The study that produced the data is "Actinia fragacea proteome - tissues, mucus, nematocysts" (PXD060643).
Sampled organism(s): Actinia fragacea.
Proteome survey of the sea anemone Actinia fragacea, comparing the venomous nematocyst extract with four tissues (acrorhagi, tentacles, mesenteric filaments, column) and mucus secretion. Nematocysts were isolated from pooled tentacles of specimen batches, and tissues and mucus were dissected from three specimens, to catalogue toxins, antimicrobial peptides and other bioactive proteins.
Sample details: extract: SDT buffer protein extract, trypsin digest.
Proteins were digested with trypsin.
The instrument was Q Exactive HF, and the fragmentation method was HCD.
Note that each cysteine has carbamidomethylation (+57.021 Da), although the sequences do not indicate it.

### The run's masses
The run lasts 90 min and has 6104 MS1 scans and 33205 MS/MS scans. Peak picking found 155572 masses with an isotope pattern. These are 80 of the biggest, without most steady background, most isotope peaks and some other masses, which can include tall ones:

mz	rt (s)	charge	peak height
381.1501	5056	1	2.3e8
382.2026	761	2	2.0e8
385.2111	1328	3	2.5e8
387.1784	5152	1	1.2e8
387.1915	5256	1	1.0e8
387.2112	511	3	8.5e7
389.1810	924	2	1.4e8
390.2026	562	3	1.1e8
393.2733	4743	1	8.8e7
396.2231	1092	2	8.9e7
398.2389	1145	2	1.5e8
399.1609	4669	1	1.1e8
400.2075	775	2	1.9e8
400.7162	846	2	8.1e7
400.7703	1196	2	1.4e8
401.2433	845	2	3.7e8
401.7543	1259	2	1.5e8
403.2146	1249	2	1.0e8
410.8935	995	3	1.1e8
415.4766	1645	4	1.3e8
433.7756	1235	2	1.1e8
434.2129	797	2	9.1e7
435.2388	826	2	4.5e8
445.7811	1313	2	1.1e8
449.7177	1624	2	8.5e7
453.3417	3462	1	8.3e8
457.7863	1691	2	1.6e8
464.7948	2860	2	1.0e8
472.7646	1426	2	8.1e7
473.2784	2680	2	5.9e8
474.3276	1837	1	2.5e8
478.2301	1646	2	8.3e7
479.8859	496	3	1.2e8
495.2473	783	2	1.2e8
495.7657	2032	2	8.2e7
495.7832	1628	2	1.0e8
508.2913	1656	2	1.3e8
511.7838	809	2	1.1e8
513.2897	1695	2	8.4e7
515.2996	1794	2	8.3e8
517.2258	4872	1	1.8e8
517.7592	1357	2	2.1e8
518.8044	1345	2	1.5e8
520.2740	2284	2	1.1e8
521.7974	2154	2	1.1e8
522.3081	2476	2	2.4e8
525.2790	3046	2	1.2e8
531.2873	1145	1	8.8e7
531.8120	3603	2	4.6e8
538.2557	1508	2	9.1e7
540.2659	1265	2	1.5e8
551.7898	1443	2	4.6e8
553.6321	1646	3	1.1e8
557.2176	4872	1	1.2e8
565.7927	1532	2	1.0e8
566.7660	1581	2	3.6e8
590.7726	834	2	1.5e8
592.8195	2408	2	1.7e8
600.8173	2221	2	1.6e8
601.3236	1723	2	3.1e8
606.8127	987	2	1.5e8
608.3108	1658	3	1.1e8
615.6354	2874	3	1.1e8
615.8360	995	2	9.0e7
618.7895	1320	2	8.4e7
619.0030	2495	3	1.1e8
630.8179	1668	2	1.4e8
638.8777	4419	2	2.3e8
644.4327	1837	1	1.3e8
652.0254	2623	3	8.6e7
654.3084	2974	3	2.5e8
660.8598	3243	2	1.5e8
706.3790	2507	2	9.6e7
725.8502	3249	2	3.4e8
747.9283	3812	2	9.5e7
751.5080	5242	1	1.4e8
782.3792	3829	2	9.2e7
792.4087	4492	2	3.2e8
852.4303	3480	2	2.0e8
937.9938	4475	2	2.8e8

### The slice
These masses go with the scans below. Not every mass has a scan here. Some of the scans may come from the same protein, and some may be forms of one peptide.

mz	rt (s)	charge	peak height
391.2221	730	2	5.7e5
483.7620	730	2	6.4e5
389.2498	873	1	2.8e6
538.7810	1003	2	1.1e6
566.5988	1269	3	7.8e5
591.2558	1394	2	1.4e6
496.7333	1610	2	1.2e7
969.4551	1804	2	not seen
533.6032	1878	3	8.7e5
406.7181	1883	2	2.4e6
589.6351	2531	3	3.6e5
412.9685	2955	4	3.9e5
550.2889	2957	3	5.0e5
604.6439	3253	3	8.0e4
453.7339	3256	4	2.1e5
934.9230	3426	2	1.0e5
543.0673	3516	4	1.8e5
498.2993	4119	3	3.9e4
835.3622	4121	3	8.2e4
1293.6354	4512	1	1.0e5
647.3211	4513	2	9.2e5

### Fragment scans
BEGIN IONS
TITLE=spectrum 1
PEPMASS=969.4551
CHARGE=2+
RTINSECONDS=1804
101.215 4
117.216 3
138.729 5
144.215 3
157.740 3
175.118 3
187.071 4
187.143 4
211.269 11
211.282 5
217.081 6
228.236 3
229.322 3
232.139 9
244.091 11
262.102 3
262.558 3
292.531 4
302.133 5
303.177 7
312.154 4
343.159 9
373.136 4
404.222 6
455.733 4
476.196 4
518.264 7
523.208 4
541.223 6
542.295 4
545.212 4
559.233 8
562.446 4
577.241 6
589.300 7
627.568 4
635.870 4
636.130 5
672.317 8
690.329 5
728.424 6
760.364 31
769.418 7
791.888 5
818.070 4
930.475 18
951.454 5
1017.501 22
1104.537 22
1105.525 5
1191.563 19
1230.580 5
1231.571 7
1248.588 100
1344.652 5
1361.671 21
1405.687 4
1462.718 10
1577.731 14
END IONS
Best match: SSSVDTIGSSSGIGNANTAGR [0.99]
Protein: Myocyte-specific enhancer factor 2C-like (LOC116289149, A0A6P8HH47, Actinia tenebrosa)
Peak annotations: 175.12 y_1; 232.14 y_2; 303.18 y_3; 404.22 y_4; 518.26 y_5; 589.30 y_6; 760.36 y_8; 930.48 y_10; 1017.50 y_11; 1104.54 y_12; 1191.56 y_13; 1248.59 y_14; 1361.67 y_15; 1462.72 y_16; 1577.73 y_17; 262.10 b_3; 476.20 b_5; 577.24 b_6; 690.33 b_7; 1230.58 y_14-H2O; 1231.57 y_14-NH3; 1344.65 y_15-NH3; 244.09 b_3-H2O; 343.16 b_4-H2O; 559.23 b_6-H2O; 672.32 b_7-H2O; 217.08 int. DT; 302.13 int. SVD

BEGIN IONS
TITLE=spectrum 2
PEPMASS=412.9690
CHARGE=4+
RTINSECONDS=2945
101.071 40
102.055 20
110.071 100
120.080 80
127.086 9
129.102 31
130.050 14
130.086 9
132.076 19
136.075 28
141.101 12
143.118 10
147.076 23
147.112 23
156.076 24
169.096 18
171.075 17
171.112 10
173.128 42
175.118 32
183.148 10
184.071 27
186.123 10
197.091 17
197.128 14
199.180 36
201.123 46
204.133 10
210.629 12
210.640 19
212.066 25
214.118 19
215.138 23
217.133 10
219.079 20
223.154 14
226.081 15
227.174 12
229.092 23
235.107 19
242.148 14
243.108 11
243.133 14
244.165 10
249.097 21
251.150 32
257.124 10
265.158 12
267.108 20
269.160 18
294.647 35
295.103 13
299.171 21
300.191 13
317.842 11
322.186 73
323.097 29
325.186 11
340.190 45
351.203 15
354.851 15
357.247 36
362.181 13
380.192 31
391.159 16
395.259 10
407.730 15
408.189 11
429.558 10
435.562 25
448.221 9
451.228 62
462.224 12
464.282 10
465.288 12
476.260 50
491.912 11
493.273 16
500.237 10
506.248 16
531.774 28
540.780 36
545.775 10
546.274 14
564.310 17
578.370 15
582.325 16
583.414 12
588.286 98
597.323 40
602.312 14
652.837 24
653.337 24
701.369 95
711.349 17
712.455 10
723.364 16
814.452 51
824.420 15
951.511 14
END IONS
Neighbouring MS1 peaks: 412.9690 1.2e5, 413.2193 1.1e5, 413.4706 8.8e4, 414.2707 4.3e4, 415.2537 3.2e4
Best match: VNNQLEHLLHEFR [0.99]
Protein: Intraflagellar transport protein 57 homolog (LOC116303133, A0A6P8IPT5, Actinia tenebrosa)
Peak annotations: 175.12 y_1; 322.19 y_2; 451.23 y_3; 588.29 y_4; 294.65 y_4++; 701.37 y_5; 814.45 y_6; 407.73 y_6++; 951.51 y_7; 476.26 y_7++; 317.84 y_7+++; 540.78 y_8++; 597.32 y_9++; 214.12 b_2; 531.77 y_8-H2O++; 652.84 y_10-NH3++; 197.09 b_2-NH3; 186.12 a_2; 362.18 int. LEH-H2O; 380.19 int. LEH; 493.27 int. LEHL; 101.07 imm Q; 102.06 imm E; 110.07 imm H; 120.08 imm F; 653.34 y_10-NH3++ M+1

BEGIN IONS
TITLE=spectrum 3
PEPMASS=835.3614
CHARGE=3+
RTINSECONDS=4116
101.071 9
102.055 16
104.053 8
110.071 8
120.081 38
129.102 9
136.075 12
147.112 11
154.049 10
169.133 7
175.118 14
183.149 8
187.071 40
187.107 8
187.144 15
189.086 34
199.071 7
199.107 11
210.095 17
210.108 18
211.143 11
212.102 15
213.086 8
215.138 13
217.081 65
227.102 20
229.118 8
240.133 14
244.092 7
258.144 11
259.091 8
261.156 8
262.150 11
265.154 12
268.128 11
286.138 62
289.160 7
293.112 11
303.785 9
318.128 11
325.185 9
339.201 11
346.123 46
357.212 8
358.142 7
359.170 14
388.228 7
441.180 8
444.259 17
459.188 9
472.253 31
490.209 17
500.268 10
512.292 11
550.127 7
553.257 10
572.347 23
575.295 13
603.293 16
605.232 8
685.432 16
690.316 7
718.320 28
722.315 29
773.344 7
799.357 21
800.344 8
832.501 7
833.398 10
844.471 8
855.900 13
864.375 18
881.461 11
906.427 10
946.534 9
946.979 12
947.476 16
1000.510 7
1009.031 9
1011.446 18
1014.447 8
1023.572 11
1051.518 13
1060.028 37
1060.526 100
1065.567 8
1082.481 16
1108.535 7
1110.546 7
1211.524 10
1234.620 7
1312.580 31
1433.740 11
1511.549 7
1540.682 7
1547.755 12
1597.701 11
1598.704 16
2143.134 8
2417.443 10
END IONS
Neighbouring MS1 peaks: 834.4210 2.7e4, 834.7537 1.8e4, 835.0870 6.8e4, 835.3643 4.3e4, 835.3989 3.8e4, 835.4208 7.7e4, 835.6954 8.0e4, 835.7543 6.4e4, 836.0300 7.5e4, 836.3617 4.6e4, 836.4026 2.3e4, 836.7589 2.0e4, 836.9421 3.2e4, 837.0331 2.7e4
Best match: SEEMSETIGDITEAFSSHYENK [0.99]
Protein: Nucleolin-like (LOC116289661, A0A6P8HIJ3, Actinia tenebrosa)
Peak annotations: 147.11 y_1; 261.16 y_2; 553.26 y_4; 690.32 y_5; 864.38 y_7; 1011.45 y_8; 1082.48 y_9; 1211.52 y_10; 1312.58 y_11; 1540.68 y_13; 1597.70 y_14; 799.36 y_14++; 855.90 y_15++; 906.43 y_16++; 1014.45 y_18++; 217.08 b_2; 346.12 b_3; 129.10 y_1-H2O; 268.13 y_4-H2O++; 199.07 b_2-H2O; 189.09 a_2; 318.13 a_3; 286.14 int. IGD; 102.06 imm E; 104.05 imm M; 110.07 imm H; 120.08 imm F; 136.08 imm Y; 1598.70 y_14 M+1

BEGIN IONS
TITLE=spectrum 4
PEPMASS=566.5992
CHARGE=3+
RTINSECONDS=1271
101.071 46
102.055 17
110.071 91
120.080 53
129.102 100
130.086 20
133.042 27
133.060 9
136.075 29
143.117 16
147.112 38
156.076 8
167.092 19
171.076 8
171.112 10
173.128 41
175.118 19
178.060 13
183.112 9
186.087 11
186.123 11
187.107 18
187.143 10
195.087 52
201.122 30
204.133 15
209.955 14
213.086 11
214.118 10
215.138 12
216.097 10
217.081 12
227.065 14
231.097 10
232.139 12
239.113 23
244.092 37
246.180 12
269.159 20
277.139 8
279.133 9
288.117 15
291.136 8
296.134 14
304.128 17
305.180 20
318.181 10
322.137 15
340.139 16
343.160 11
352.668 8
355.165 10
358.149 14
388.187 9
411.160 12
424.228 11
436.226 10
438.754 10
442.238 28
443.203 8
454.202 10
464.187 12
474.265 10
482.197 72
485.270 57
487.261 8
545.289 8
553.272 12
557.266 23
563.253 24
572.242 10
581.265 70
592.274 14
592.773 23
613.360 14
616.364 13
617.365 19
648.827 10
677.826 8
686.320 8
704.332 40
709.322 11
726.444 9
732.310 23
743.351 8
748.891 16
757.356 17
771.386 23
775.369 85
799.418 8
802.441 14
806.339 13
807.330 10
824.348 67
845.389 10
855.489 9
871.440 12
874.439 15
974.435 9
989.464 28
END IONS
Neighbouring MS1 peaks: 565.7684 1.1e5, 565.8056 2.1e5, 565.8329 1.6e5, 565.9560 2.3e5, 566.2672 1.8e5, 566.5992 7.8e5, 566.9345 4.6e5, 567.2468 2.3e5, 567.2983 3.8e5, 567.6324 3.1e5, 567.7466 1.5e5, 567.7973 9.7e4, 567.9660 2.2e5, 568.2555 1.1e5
Best match: GHTDAVQDVAFDHTGK [0.99]
Protein: Lissencephaly-1 homolog (LOC116289357, A0A6P8HHR9, Actinia tenebrosa)
Peak annotations: 147.11 y_1; 204.13 y_2; 305.18 y_3; 442.24 y_4; 557.27 y_5; 279.13 y_5++; 704.33 y_6; 352.67 y_6++; 775.37 y_7; 388.19 y_7++; 874.44 y_8; 989.46 y_9; 195.09 b_2; 296.13 b_3; 411.16 b_4; 482.20 b_5; 581.27 b_6; 291.14 b_6++; 709.32 b_7; 355.17 b_7++; 824.35 b_8; 129.10 y_1-H2O; 130.09 y_1-NH3; 186.12 y_2-H2O; 187.11 y_2-NH3; 424.23 y_4-H2O; 686.32 y_6-H2O; 757.36 y_7-H2O; 743.35 y_14-H2O++; 464.19 b_5-H2O; 563.25 b_6-H2O; 806.34 b_8-H2O; 807.33 b_8-NH3; 167.09 a_2; 454.20 a_5; 553.27 a_6; 143.12 int. AV-CO; 171.11 int. AV; 216.10 int. QD-CO; 217.08 int. TD; 239.11 int. HT; 244.09 int. QD; 288.12 int. TDA; 318.18 int. VAF; 343.16 int. VQD; 101.07 imm Q; 110.07 imm H; 120.08 imm F

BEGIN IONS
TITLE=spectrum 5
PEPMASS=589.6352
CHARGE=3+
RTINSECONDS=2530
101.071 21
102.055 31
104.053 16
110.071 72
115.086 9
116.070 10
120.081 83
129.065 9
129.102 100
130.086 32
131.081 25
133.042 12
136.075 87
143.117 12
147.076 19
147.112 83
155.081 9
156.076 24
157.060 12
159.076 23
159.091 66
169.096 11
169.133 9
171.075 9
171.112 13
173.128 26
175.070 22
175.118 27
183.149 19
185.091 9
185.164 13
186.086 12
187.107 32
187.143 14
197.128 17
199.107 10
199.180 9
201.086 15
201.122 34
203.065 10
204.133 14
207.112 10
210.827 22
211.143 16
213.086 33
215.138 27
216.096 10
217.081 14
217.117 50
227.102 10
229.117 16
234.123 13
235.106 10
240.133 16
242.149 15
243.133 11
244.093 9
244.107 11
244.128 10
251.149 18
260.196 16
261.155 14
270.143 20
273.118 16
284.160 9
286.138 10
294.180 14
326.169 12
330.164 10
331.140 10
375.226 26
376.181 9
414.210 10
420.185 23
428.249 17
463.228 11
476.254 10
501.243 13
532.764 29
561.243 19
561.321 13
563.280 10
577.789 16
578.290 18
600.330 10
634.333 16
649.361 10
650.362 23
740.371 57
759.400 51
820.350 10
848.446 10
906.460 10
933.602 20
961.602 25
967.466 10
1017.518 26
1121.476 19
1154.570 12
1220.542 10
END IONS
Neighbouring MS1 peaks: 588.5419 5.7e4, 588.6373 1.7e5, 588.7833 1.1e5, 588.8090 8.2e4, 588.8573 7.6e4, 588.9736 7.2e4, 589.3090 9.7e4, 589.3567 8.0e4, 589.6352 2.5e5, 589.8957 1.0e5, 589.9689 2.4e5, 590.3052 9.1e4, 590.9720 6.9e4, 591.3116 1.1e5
Best match: SSIPDIHNENVSDVIK [0.98]
Protein: Mucin-5AC-like (LOC116287950, A0A6P8HCV4, Actinia tenebrosa)
Peak annotations: 147.11 y_1; 260.20 y_2; 561.32 y_5; 1017.52 y_9; 1154.57 y_10; 577.79 y_10++; 634.33 y_11++; 740.37 y_13++; 175.07 b_2; 129.10 y_1-H2O; 130.09 y_1-NH3; 157.06 b_2-H2O; 270.14 b_3-H2O; 147.08 a_2; 326.17 int. IPD; 463.23 int. PDIH; 102.06 imm E; 110.07 imm H; 578.29 y_10++ M+1

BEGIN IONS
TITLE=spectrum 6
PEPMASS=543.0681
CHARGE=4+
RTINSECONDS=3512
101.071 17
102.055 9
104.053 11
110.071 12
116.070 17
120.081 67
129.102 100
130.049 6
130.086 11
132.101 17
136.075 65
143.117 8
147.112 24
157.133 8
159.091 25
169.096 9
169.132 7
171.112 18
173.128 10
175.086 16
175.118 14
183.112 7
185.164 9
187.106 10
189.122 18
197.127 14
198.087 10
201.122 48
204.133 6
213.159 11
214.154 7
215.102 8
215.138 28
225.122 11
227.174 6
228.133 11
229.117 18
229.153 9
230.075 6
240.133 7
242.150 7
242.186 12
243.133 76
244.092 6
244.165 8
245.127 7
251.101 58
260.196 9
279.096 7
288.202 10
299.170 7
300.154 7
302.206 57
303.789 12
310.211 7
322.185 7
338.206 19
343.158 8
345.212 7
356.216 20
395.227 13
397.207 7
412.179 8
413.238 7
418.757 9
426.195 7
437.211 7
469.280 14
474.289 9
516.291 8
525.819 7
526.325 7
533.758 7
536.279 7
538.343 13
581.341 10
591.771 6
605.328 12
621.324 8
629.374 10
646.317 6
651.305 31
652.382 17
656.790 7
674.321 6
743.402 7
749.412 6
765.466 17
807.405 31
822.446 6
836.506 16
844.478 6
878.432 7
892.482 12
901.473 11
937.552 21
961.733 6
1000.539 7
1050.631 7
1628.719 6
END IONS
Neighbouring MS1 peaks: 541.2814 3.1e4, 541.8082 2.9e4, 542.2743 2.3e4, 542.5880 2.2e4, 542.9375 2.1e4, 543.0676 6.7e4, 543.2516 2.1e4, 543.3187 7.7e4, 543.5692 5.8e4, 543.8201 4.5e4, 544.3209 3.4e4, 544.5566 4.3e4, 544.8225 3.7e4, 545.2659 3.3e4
Best match: IKPPNLNDVQLTAINHLIR [0.90]
Protein: Uncharacterized protein LOC116301932 (LOC116301932, A0A6P8IJP1, Actinia tenebrosa)
Peak annotations: 175.12 y_1; 288.20 y_2; 538.34 y_4; 652.38 y_5; 765.47 y_6; 836.51 y_7; 418.76 y_7++; 937.55 y_8; 469.28 y_8++; 1050.63 y_9; 525.82 y_9++; 242.19 b_2; 892.48 b_8; 581.34 y_10-NH3++; 101.07 imm Q; 110.07 imm H; 526.33 y_9++ M+1

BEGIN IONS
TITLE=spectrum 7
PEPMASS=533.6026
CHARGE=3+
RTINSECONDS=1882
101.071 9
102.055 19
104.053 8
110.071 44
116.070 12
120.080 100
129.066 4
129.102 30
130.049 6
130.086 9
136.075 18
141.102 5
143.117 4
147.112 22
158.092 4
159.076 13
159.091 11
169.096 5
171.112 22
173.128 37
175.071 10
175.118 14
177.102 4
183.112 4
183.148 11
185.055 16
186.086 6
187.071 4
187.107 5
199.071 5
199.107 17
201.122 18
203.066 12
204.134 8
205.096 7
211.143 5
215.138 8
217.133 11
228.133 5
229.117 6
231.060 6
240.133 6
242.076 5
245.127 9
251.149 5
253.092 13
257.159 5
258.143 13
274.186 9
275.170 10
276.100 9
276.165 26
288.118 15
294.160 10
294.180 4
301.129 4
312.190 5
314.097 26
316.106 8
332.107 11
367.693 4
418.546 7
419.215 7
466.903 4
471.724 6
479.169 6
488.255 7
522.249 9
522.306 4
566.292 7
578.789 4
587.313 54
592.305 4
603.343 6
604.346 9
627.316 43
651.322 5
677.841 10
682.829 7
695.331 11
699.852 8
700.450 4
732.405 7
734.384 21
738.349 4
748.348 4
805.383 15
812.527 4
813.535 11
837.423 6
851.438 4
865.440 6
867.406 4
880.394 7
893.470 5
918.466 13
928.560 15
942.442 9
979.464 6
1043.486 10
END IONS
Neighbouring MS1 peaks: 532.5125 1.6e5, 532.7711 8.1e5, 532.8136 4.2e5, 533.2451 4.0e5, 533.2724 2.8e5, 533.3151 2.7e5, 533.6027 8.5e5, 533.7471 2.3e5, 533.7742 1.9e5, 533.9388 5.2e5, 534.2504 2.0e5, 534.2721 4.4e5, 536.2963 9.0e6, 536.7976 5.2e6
Best match: FPTPITHGENMVQK [0.99]
Protein: Ribosomal protein (LOC116298102, A0A6P8IAQ9, Actinia tenebrosa)
Peak annotations: 147.11 y_1; 275.17 y_2; 805.38 y_7; 942.44 y_8; 471.72 y_8++; 1043.49 y_9; 522.25 y_9++; 578.79 y_10++; 627.32 y_11++; 418.55 y_11+++; 677.84 y_12++; 245.13 b_2; 851.44 b_8; 129.10 y_1-H2O; 130.09 y_1-NH3; 257.16 y_2-H2O; 258.14 y_2-NH3; 488.26 y_4-NH3; 217.13 a_2; 294.18 int. TPI-H2O; 312.19 int. TPI; 101.07 imm Q; 102.06 imm E; 104.05 imm M; 110.07 imm H; 120.08 imm F

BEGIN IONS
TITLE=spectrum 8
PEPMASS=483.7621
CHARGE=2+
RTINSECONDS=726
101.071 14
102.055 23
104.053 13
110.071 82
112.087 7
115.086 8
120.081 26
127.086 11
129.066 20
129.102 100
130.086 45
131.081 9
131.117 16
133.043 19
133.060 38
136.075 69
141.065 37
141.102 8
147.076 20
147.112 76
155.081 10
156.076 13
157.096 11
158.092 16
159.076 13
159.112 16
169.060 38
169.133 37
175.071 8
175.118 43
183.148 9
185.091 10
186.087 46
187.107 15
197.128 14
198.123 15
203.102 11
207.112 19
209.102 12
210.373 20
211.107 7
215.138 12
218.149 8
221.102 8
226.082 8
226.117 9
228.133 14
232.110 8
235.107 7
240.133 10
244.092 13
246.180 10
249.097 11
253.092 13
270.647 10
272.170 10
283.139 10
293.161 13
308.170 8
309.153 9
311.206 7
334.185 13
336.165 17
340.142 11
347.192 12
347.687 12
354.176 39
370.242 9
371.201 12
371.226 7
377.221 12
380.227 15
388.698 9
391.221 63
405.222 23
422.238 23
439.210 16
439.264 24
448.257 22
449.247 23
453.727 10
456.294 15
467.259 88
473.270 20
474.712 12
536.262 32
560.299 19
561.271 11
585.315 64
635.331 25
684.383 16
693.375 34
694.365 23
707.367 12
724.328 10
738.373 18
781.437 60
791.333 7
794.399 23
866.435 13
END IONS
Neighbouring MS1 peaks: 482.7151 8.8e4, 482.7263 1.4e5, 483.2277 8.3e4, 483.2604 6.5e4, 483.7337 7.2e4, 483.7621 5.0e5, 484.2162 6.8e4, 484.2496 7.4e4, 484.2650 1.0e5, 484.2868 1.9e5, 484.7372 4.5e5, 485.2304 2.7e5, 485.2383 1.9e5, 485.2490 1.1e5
Best match: ANPVHAMVK [0.99]
Protein: Uncharacterized protein LOC116295159 (LOC116295159, A0A6P8HTM5, Actinia tenebrosa)
Peak annotations: 147.11 y_1; 246.18 y_2; 377.22 y_3; 448.26 y_4; 585.32 y_5; 293.16 y_5++; 684.38 y_6; 781.44 y_7; 391.22 y_7++; 186.09 b_2; 283.14 b_3; 129.10 y_1-H2O; 130.09 y_1-NH3; 334.19 y_6-NH3++; 169.06 b_2-NH3; 158.09 a_2; 308.17 int. VHA; 340.14 int. HAM; 405.22 int. PVHA; 439.21 int. VHAM; 536.26 int. PVHAM; 635.33 int. PVHAMV; 104.05 imm M; 110.07 imm H

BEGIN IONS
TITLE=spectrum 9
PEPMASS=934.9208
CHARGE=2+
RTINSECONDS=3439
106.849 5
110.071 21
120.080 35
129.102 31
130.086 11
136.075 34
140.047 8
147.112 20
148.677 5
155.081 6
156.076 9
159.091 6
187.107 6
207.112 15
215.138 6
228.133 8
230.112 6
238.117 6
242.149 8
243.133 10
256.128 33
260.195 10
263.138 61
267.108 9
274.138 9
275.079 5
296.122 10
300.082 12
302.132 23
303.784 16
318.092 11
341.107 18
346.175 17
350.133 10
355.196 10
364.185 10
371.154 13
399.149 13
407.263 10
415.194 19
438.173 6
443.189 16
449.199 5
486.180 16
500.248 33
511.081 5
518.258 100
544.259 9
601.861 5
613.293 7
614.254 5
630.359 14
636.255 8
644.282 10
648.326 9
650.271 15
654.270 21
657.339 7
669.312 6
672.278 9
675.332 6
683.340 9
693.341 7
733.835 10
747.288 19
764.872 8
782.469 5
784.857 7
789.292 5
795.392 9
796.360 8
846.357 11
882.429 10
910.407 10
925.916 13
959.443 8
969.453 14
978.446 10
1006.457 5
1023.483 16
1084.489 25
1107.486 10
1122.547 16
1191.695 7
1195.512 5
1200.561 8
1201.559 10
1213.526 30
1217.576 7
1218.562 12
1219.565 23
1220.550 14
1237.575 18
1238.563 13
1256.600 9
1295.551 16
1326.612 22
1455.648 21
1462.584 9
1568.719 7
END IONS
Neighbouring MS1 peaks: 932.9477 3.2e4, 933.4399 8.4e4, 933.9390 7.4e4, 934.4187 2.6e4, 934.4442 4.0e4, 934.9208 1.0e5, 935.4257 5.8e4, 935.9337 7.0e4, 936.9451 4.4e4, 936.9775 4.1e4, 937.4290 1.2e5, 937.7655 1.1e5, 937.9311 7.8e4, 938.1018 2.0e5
Best match: AN[Ammonia-loss]GDYKDVLNCNDFIK [0.70]
Protein: Chondroitin proteoglycan 2-like isoform X1 (LOC116296439, A0A6P8I5Q4, Actinia tenebrosa), if the peptide is right
Peak annotations: 147.11 y_1; 260.20 y_2; 407.26 y_3; 796.36 y_6; 910.41 y_7; 1023.48 y_8; 1122.55 y_9; 1237.58 y_10; 683.34 y_11++; 764.87 y_12++; 341.11 b_4; 747.29 b_7; 846.36 b_8; 959.44 b_9; 1462.58 b_13; 129.10 y_1-H2O; 130.09 y_1-NH3; 1006.46 y_8-NH3; 1219.57 y_10-H2O; 1220.55 y_10-NH3; 614.25 b_6-H2O; 925.92 prec-H2O++; 120.08 imm F; 136.08 imm Y

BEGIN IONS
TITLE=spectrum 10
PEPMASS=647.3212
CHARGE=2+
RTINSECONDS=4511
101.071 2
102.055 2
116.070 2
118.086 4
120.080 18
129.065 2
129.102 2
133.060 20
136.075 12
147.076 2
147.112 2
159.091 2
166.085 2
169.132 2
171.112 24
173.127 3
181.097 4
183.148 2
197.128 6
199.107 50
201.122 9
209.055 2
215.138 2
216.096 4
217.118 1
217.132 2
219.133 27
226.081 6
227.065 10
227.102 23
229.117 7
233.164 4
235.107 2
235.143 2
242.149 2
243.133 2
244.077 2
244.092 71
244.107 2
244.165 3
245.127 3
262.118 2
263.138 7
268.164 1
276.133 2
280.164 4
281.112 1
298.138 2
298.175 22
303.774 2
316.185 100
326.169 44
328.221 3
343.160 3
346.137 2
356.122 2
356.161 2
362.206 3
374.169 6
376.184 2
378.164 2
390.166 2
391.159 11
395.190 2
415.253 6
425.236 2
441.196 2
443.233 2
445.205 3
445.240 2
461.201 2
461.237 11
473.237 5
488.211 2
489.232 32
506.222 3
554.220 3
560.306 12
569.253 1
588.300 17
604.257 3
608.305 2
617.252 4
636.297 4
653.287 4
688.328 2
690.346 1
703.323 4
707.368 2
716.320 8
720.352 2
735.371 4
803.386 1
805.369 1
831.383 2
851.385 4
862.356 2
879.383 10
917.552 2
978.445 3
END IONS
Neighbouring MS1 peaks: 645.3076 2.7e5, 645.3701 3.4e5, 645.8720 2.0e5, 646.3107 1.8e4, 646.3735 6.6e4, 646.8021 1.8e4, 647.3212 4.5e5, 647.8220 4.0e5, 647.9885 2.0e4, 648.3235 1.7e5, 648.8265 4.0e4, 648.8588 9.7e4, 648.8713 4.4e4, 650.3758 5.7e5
Best match: DQFPEVYVPTV [0.99]
Protein: Ras-like GTP-binding protein RHO (LOC116305465, A0A6P8IVC8, Actinia tenebrosa)
Peak annotations: 118.09 y_1; 219.13 y_2; 316.19 y_3; 415.25 y_4; 244.09 b_2; 391.16 b_3; 488.21 b_4; 617.25 b_5; 716.32 b_6; 879.38 b_7; 978.45 b_8; 201.12 y_2-H2O; 298.18 y_3-H2O; 560.31 y_5-H2O; 226.08 b_2-H2O; 227.07 b_2-NH3; 862.36 b_7-NH3; 216.10 a_2; 688.33 a_6; 851.39 a_7; 169.13 int. VP-CO; 171.11 int. PT-CO; 181.10 int. PT-H2O; 197.13 int. VP; 199.11 int. PT; 217.13 int. FP-CO; 227.10 int. PE; 229.12 int. EV; 235.14 int. VY-CO; 245.13 int. FP; 263.14 int. VY; 276.13 int. QF; 326.17 int. PEV; 356.16 int. FPE-H2O; 362.21 int. VYV; 374.17 int. FPE; 461.24 int. YVPT; 473.24 int. FPEV; 489.23 int. PEVY; 588.30 int. PEVYV; 101.07 imm Q; 102.06 imm E; 120.08 imm F; 136.08 imm Y

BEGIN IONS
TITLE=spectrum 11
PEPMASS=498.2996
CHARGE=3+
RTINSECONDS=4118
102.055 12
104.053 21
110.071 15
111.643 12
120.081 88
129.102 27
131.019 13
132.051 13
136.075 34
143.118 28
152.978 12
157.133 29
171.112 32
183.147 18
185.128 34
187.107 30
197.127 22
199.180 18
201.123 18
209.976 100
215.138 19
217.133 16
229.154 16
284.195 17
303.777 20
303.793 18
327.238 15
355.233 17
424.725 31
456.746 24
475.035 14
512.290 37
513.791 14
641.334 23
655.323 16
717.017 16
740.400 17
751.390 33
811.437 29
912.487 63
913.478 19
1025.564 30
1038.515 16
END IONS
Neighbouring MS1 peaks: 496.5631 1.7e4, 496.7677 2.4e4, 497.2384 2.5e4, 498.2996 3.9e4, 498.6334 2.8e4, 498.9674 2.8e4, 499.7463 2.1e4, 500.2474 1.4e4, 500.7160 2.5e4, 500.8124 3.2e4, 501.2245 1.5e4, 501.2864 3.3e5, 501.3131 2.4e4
Best match: LGLAILTAVEHLSR [0.99]
Protein: Uncharacterized protein LOC116301932 (LOC116301932, A0A6P8IJP1, Actinia tenebrosa)
Peak annotations: 512.29 y_4; 641.33 y_5; 740.40 y_6; 811.44 y_7; 912.49 y_8; 456.75 y_8++; 1025.56 y_9; 171.11 b_2; 284.20 b_3; 355.23 b_4; 143.12 a_2; 327.24 a_4; 102.06 imm E; 110.07 imm H

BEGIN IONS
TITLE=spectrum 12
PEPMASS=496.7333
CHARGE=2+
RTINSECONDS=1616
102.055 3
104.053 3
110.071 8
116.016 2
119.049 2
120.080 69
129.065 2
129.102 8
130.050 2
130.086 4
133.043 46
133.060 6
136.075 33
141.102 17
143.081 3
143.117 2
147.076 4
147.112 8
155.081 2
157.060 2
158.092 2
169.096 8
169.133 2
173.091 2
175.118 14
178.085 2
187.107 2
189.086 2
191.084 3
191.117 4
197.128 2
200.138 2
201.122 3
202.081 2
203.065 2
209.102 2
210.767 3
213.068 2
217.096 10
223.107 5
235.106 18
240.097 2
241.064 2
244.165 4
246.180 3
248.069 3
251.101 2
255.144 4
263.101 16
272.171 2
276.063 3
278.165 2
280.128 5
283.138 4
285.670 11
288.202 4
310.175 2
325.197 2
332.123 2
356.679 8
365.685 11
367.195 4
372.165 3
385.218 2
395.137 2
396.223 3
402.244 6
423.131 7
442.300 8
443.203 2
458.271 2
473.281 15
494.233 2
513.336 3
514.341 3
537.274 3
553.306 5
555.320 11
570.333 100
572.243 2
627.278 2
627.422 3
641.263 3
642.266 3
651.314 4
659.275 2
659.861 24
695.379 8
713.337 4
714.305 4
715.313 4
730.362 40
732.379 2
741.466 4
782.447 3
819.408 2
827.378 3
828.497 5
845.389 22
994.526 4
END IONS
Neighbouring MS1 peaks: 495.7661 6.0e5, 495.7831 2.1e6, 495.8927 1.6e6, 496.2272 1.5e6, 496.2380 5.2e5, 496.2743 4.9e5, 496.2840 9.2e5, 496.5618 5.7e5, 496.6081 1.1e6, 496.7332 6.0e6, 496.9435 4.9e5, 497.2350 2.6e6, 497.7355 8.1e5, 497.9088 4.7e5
Best match: FDCPANLR [0.99]
Protein: Chondroitin proteoglycan 2-like isoform X1 (LOC116296439, A0A6P8I5Q4, Actinia tenebrosa)
Peak annotations: 175.12 y_1; 288.20 y_2; 402.24 y_3; 473.28 y_4; 570.33 y_5; 285.67 y_5++; 730.36 y_6; 365.69 y_6++; 845.39 y_7; 263.10 b_2; 423.13 b_3; 158.09 y_1-NH3; 385.22 y_3-NH3; 553.31 y_5-NH3; 713.34 y_6-NH3; 827.38 y_7-H2O; 235.11 a_2; 395.14 a_3; 141.10 int. PA-CO; 169.10 int. PA; 248.07 int. DC-CO; 276.06 int. DC; 283.14 int. PAN; 396.22 int. PANL; 120.08 imm F; 133.04 imm C(cam)

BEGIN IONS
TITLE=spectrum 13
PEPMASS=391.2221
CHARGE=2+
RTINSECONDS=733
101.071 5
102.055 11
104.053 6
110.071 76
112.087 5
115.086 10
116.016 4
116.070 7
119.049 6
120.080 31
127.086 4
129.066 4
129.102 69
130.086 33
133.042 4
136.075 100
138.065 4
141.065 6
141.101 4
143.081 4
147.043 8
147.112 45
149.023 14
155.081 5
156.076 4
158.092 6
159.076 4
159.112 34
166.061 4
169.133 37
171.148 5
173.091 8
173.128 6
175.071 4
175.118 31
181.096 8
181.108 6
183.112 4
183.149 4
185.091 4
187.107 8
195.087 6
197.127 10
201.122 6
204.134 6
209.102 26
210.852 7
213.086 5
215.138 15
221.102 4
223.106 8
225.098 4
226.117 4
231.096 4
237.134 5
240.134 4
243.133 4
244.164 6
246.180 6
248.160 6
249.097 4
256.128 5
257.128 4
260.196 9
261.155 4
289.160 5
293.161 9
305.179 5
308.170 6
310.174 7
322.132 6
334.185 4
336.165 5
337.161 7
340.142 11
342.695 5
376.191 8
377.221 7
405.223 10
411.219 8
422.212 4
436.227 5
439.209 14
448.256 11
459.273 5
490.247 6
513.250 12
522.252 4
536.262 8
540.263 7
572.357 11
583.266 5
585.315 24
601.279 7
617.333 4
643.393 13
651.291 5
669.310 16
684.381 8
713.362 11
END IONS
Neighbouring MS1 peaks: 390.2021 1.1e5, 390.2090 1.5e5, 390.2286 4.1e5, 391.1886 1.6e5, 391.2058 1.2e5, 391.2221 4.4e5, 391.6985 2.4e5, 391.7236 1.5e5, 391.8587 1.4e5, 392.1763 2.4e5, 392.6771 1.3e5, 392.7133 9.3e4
Against scan 8, this peptide measures about 185.08 Da lighter. The two peak together, so the shorter may have broken off the longer in the ion source. Shared peaks include that scan's y_1, y_2, y_3, y_4, y_5, y_5++ and y_6.
Best match: PVHAMVK [0.99]
Protein: Uncharacterized protein LOC116295159 (LOC116295159, A0A6P8HTM5, Actinia tenebrosa)
Peak annotations: 147.11 y_1; 246.18 y_2; 377.22 y_3; 448.26 y_4; 585.32 y_5; 293.16 y_5++; 684.38 y_6; 342.70 y_6++; 197.13 b_2; 334.19 b_3; 405.22 b_4; 536.26 b_5; 129.10 y_1-H2O; 130.09 y_1-NH3; 169.13 a_2; 308.17 int. VHA; 340.14 int. HAM; 439.21 int. VHAM; 104.05 imm M; 110.07 imm H

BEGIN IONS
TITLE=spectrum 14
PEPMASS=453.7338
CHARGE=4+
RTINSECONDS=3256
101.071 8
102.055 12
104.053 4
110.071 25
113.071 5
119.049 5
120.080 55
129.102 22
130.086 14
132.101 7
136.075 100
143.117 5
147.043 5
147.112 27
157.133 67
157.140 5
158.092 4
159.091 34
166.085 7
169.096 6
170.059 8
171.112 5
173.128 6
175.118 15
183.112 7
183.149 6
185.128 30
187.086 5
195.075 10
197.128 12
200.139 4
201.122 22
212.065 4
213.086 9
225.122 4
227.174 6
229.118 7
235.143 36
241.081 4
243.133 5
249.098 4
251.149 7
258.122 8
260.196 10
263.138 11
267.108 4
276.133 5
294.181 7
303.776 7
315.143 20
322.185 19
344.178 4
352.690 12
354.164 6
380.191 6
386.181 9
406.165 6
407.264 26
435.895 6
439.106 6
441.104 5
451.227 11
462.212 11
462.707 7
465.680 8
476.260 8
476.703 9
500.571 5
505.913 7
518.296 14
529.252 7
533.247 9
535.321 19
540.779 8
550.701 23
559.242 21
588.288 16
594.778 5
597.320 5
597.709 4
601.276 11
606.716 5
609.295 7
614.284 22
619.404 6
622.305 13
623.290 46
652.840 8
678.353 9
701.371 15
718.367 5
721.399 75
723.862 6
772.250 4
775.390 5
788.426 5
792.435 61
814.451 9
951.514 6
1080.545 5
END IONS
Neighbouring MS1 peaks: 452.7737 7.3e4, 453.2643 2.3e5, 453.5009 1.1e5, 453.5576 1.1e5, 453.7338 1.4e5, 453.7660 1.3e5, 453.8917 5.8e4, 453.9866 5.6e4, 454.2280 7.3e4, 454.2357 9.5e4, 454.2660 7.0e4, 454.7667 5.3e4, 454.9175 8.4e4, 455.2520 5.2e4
Against scan 2, this peptide measures about 163.06 Da heavier. The peaks in common include that scan's y_3, y_4, y_5, y_6, y_7, y_7++, y_8++ and y_9++.
Best match: YVNNQLEHLLHEFR [0.99]
Protein: Intraflagellar transport protein 57 homolog (LOC116303133, A0A6P8IPT5, Actinia tenebrosa)
Peak annotations: 175.12 y_1; 322.19 y_2; 451.23 y_3; 588.29 y_4; 701.37 y_5; 814.45 y_6; 951.51 y_7; 476.26 y_7++; 1080.55 y_8; 540.78 y_8++; 597.32 y_9++; 718.37 y_11++; 775.39 y_12++; 263.14 b_2; 158.09 y_1-NH3; 652.84 y_10-NH3++; 601.28 b_5-H2O; 235.14 a_2; 380.19 int. LEH; 101.07 imm Q; 102.06 imm E; 110.07 imm H; 120.08 imm F; 136.08 imm Y

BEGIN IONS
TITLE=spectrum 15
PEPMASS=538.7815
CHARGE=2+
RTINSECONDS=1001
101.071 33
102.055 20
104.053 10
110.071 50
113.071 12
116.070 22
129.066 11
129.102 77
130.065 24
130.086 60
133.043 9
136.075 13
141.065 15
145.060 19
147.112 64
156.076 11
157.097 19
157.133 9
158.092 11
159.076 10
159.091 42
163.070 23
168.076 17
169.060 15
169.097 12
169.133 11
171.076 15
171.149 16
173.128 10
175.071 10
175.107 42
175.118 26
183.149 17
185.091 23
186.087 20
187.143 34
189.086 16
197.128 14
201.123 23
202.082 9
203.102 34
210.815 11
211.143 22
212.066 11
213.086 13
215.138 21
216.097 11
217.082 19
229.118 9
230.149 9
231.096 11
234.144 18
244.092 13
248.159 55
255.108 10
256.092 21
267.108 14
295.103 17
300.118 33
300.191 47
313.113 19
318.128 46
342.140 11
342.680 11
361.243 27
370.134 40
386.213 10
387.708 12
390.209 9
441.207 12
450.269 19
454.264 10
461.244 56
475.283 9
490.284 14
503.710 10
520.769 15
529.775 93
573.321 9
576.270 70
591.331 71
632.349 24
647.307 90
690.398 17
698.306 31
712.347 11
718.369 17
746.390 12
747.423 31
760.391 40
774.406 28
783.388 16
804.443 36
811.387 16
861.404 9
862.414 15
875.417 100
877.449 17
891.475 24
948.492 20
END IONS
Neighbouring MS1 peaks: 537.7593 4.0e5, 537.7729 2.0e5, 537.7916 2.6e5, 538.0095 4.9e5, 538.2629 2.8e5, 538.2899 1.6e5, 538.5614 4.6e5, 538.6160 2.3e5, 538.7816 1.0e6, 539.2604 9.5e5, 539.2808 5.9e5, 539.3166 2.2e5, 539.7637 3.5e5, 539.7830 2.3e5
Best match: QGSGGVTELTK [0.99]
Protein: Intraflagellar transport protein 57 homolog (LOC116303133, A0A6P8IPT5, Actinia tenebrosa)
Peak annotations: 147.11 y_1; 248.16 y_2; 361.24 y_3; 490.28 y_4; 591.33 y_5; 690.40 y_6; 747.42 y_7; 804.44 y_8; 891.48 y_9; 948.49 y_10; 186.09 b_2; 129.10 y_1-H2O; 130.09 y_1-NH3; 230.15 y_2-H2O; 573.32 y_5-H2O; 168.08 b_2-H2O; 169.06 b_2-NH3; 255.11 b_3-H2O; 256.09 b_3-NH3; 313.11 b_4-NH3; 370.13 b_5-NH3; 698.31 b_8-H2O; 811.39 b_9-H2O; 101.07 a_1; 158.09 a_2; 529.78 prec-H2O++; 202.08 int. GSG; 102.06 imm E

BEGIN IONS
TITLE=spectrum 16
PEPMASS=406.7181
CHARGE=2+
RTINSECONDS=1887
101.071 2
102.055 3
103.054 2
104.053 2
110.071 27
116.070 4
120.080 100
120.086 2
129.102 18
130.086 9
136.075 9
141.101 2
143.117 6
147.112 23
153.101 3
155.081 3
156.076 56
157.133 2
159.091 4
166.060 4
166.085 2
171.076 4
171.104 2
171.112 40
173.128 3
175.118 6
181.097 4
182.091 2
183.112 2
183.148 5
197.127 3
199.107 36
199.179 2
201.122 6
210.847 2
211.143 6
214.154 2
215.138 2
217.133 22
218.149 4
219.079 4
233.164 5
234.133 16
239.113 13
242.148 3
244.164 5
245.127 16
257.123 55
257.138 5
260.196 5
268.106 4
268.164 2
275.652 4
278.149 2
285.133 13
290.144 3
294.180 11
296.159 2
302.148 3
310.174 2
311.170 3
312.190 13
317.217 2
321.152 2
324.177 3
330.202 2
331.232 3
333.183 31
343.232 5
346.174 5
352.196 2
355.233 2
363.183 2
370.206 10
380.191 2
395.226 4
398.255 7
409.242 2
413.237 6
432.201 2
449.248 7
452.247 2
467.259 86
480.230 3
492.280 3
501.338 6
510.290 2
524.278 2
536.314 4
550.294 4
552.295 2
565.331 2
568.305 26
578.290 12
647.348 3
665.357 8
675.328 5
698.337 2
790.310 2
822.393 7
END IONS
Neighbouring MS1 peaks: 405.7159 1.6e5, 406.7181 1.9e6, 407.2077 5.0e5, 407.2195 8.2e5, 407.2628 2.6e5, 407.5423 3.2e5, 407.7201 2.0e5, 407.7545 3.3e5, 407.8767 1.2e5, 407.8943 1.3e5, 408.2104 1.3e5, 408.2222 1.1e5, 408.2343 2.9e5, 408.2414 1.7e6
Compared with scan 7, the neutral mass is about 786.36 Da lighter. The peaks in common include that scan's b_2. Moved by the same mass, divided by the ion's charge: that scan's y_8 to 156.08 (y_1 here), y_9 to 257.12 (y_2 here), y_11++ to 234.13 (y_4++ here).
Best match: FPTPITH [0.99]
Protein: Ribosomal protein (LOC116298102, A0A6P8IAQ9, Actinia tenebrosa)
Peak annotations: 156.08 y_1; 257.12 y_2; 370.21 y_3; 467.26 y_4; 234.13 y_4++; 568.31 y_5; 665.36 y_6; 333.18 y_6++; 245.13 b_2; 346.17 b_3; 239.11 y_2-H2O; 352.20 y_3-H2O; 449.25 y_4-H2O; 550.29 y_5-H2O; 275.65 y_5-H2O++; 647.35 y_6-H2O; 324.18 y_6-H2O++; 217.13 a_2; 171.11 int. PT-CO; 181.10 int. PT-H2O; 183.15 int. PI-CO; 197.13 int. IT-H2O; 199.11 int. PT; 211.14 int. PI; 215.14 int. IT; 278.15 int. PTP-H2O; 294.18 int. TPI-H2O; 296.16 int. PTP; 312.19 int. TPI; 409.24 int. PTPI; 413.24 int. TPIT; 510.29 int. PTPIT; 110.07 imm H; 120.08 imm F

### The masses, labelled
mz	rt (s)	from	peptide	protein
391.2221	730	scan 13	PVHAMVK	Uncharacterized protein LOC116295159 (A0A6P8HTM5)
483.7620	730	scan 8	ANPVHAMVK	Uncharacterized protein LOC116295159 (A0A6P8HTM5)
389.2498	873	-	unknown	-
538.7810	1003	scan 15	QGSGGVTELTK	Intraflagellar transport protein 57 homolog (A0A6P8IPT5)
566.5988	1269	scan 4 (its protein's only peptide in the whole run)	GHTDAVQDVAFDHTGK	Lissencephaly-1 homolog (A0A6P8HHR9) (rests on one peptide)
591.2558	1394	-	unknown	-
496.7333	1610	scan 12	FDCPANLR	Chondroitin proteoglycan 2-like isoform X1 (A0A6P8I5Q4)
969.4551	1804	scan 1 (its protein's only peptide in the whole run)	SSSVDTIGSSSGIGNANTAGR	Myocyte-specific enhancer factor 2C-like (A0A6P8HH47) (rests on one peptide)
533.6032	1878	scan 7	FPTPITHGENMVQK	Ribosomal protein (A0A6P8IAQ9)
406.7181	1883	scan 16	FPTPITH	Ribosomal protein (A0A6P8IAQ9)
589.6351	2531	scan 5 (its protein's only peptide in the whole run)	SSIPDIHNENVSDVIK	Mucin-5AC-like (A0A6P8HCV4) (rests on one peptide)
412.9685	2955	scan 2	VNNQLEHLLHEFR	Intraflagellar transport protein 57 homolog (A0A6P8IPT5)
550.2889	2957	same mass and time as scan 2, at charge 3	VNNQLEHLLHEFR	Intraflagellar transport protein 57 homolog (A0A6P8IPT5)
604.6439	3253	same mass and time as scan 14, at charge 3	YVNNQLEHLLHEFR	Intraflagellar transport protein 57 homolog (A0A6P8IPT5)
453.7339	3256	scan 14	YVNNQLEHLLHEFR	Intraflagellar transport protein 57 homolog (A0A6P8IPT5)
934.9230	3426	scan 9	AN[Ammonia-loss]GDYKDVLNCNDFIK (uncertain)	Chondroitin proteoglycan 2-like isoform X1 (A0A6P8I5Q4), if the peptide is right
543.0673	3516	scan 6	IKPPNLNDVQLTAINHLIR	Uncharacterized protein LOC116301932 (A0A6P8IJP1)
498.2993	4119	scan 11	LGLAILTAVEHLSR	Uncharacterized protein LOC116301932 (A0A6P8IJP1)
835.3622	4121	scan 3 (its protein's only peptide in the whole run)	SEEMSETIGDITEAFSSHYENK	Nucleolin-like (A0A6P8HIJ3) (rests on one peptide)
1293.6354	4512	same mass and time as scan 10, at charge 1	DQFPEVYVPTV	Ras-like GTP-binding protein RHO (A0A6P8IVC8)
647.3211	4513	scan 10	DQFPEVYVPTV	Ras-like GTP-binding protein RHO (A0A6P8IVC8)

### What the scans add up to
- Scans 2, 14 and 15: 3 peptides of Intraflagellar transport protein 57 homolog (LOC116303133, A0A6P8IPT5, Actinia tenebrosa). These scans cover residues 291-304 and 319-329 of its 415 residues.
- Scans 6 and 11: 2 peptides of Uncharacterized protein LOC116301932 (LOC116301932, A0A6P8IJP1, Actinia tenebrosa). These scans cover residues 302-320 and 336-349 of its 780 residues.
- Scans 7 and 16: 2 peptides of Ribosomal protein (LOC116298102, A0A6P8IAQ9, Actinia tenebrosa). These scans cover residues 133-146 of its 216 residues.
- Scans 8 and 13: 2 peptides of Uncharacterized protein LOC116295159 (LOC116295159, A0A6P8HTM5, Actinia tenebrosa). These scans cover residues 67-75 of its 445 residues.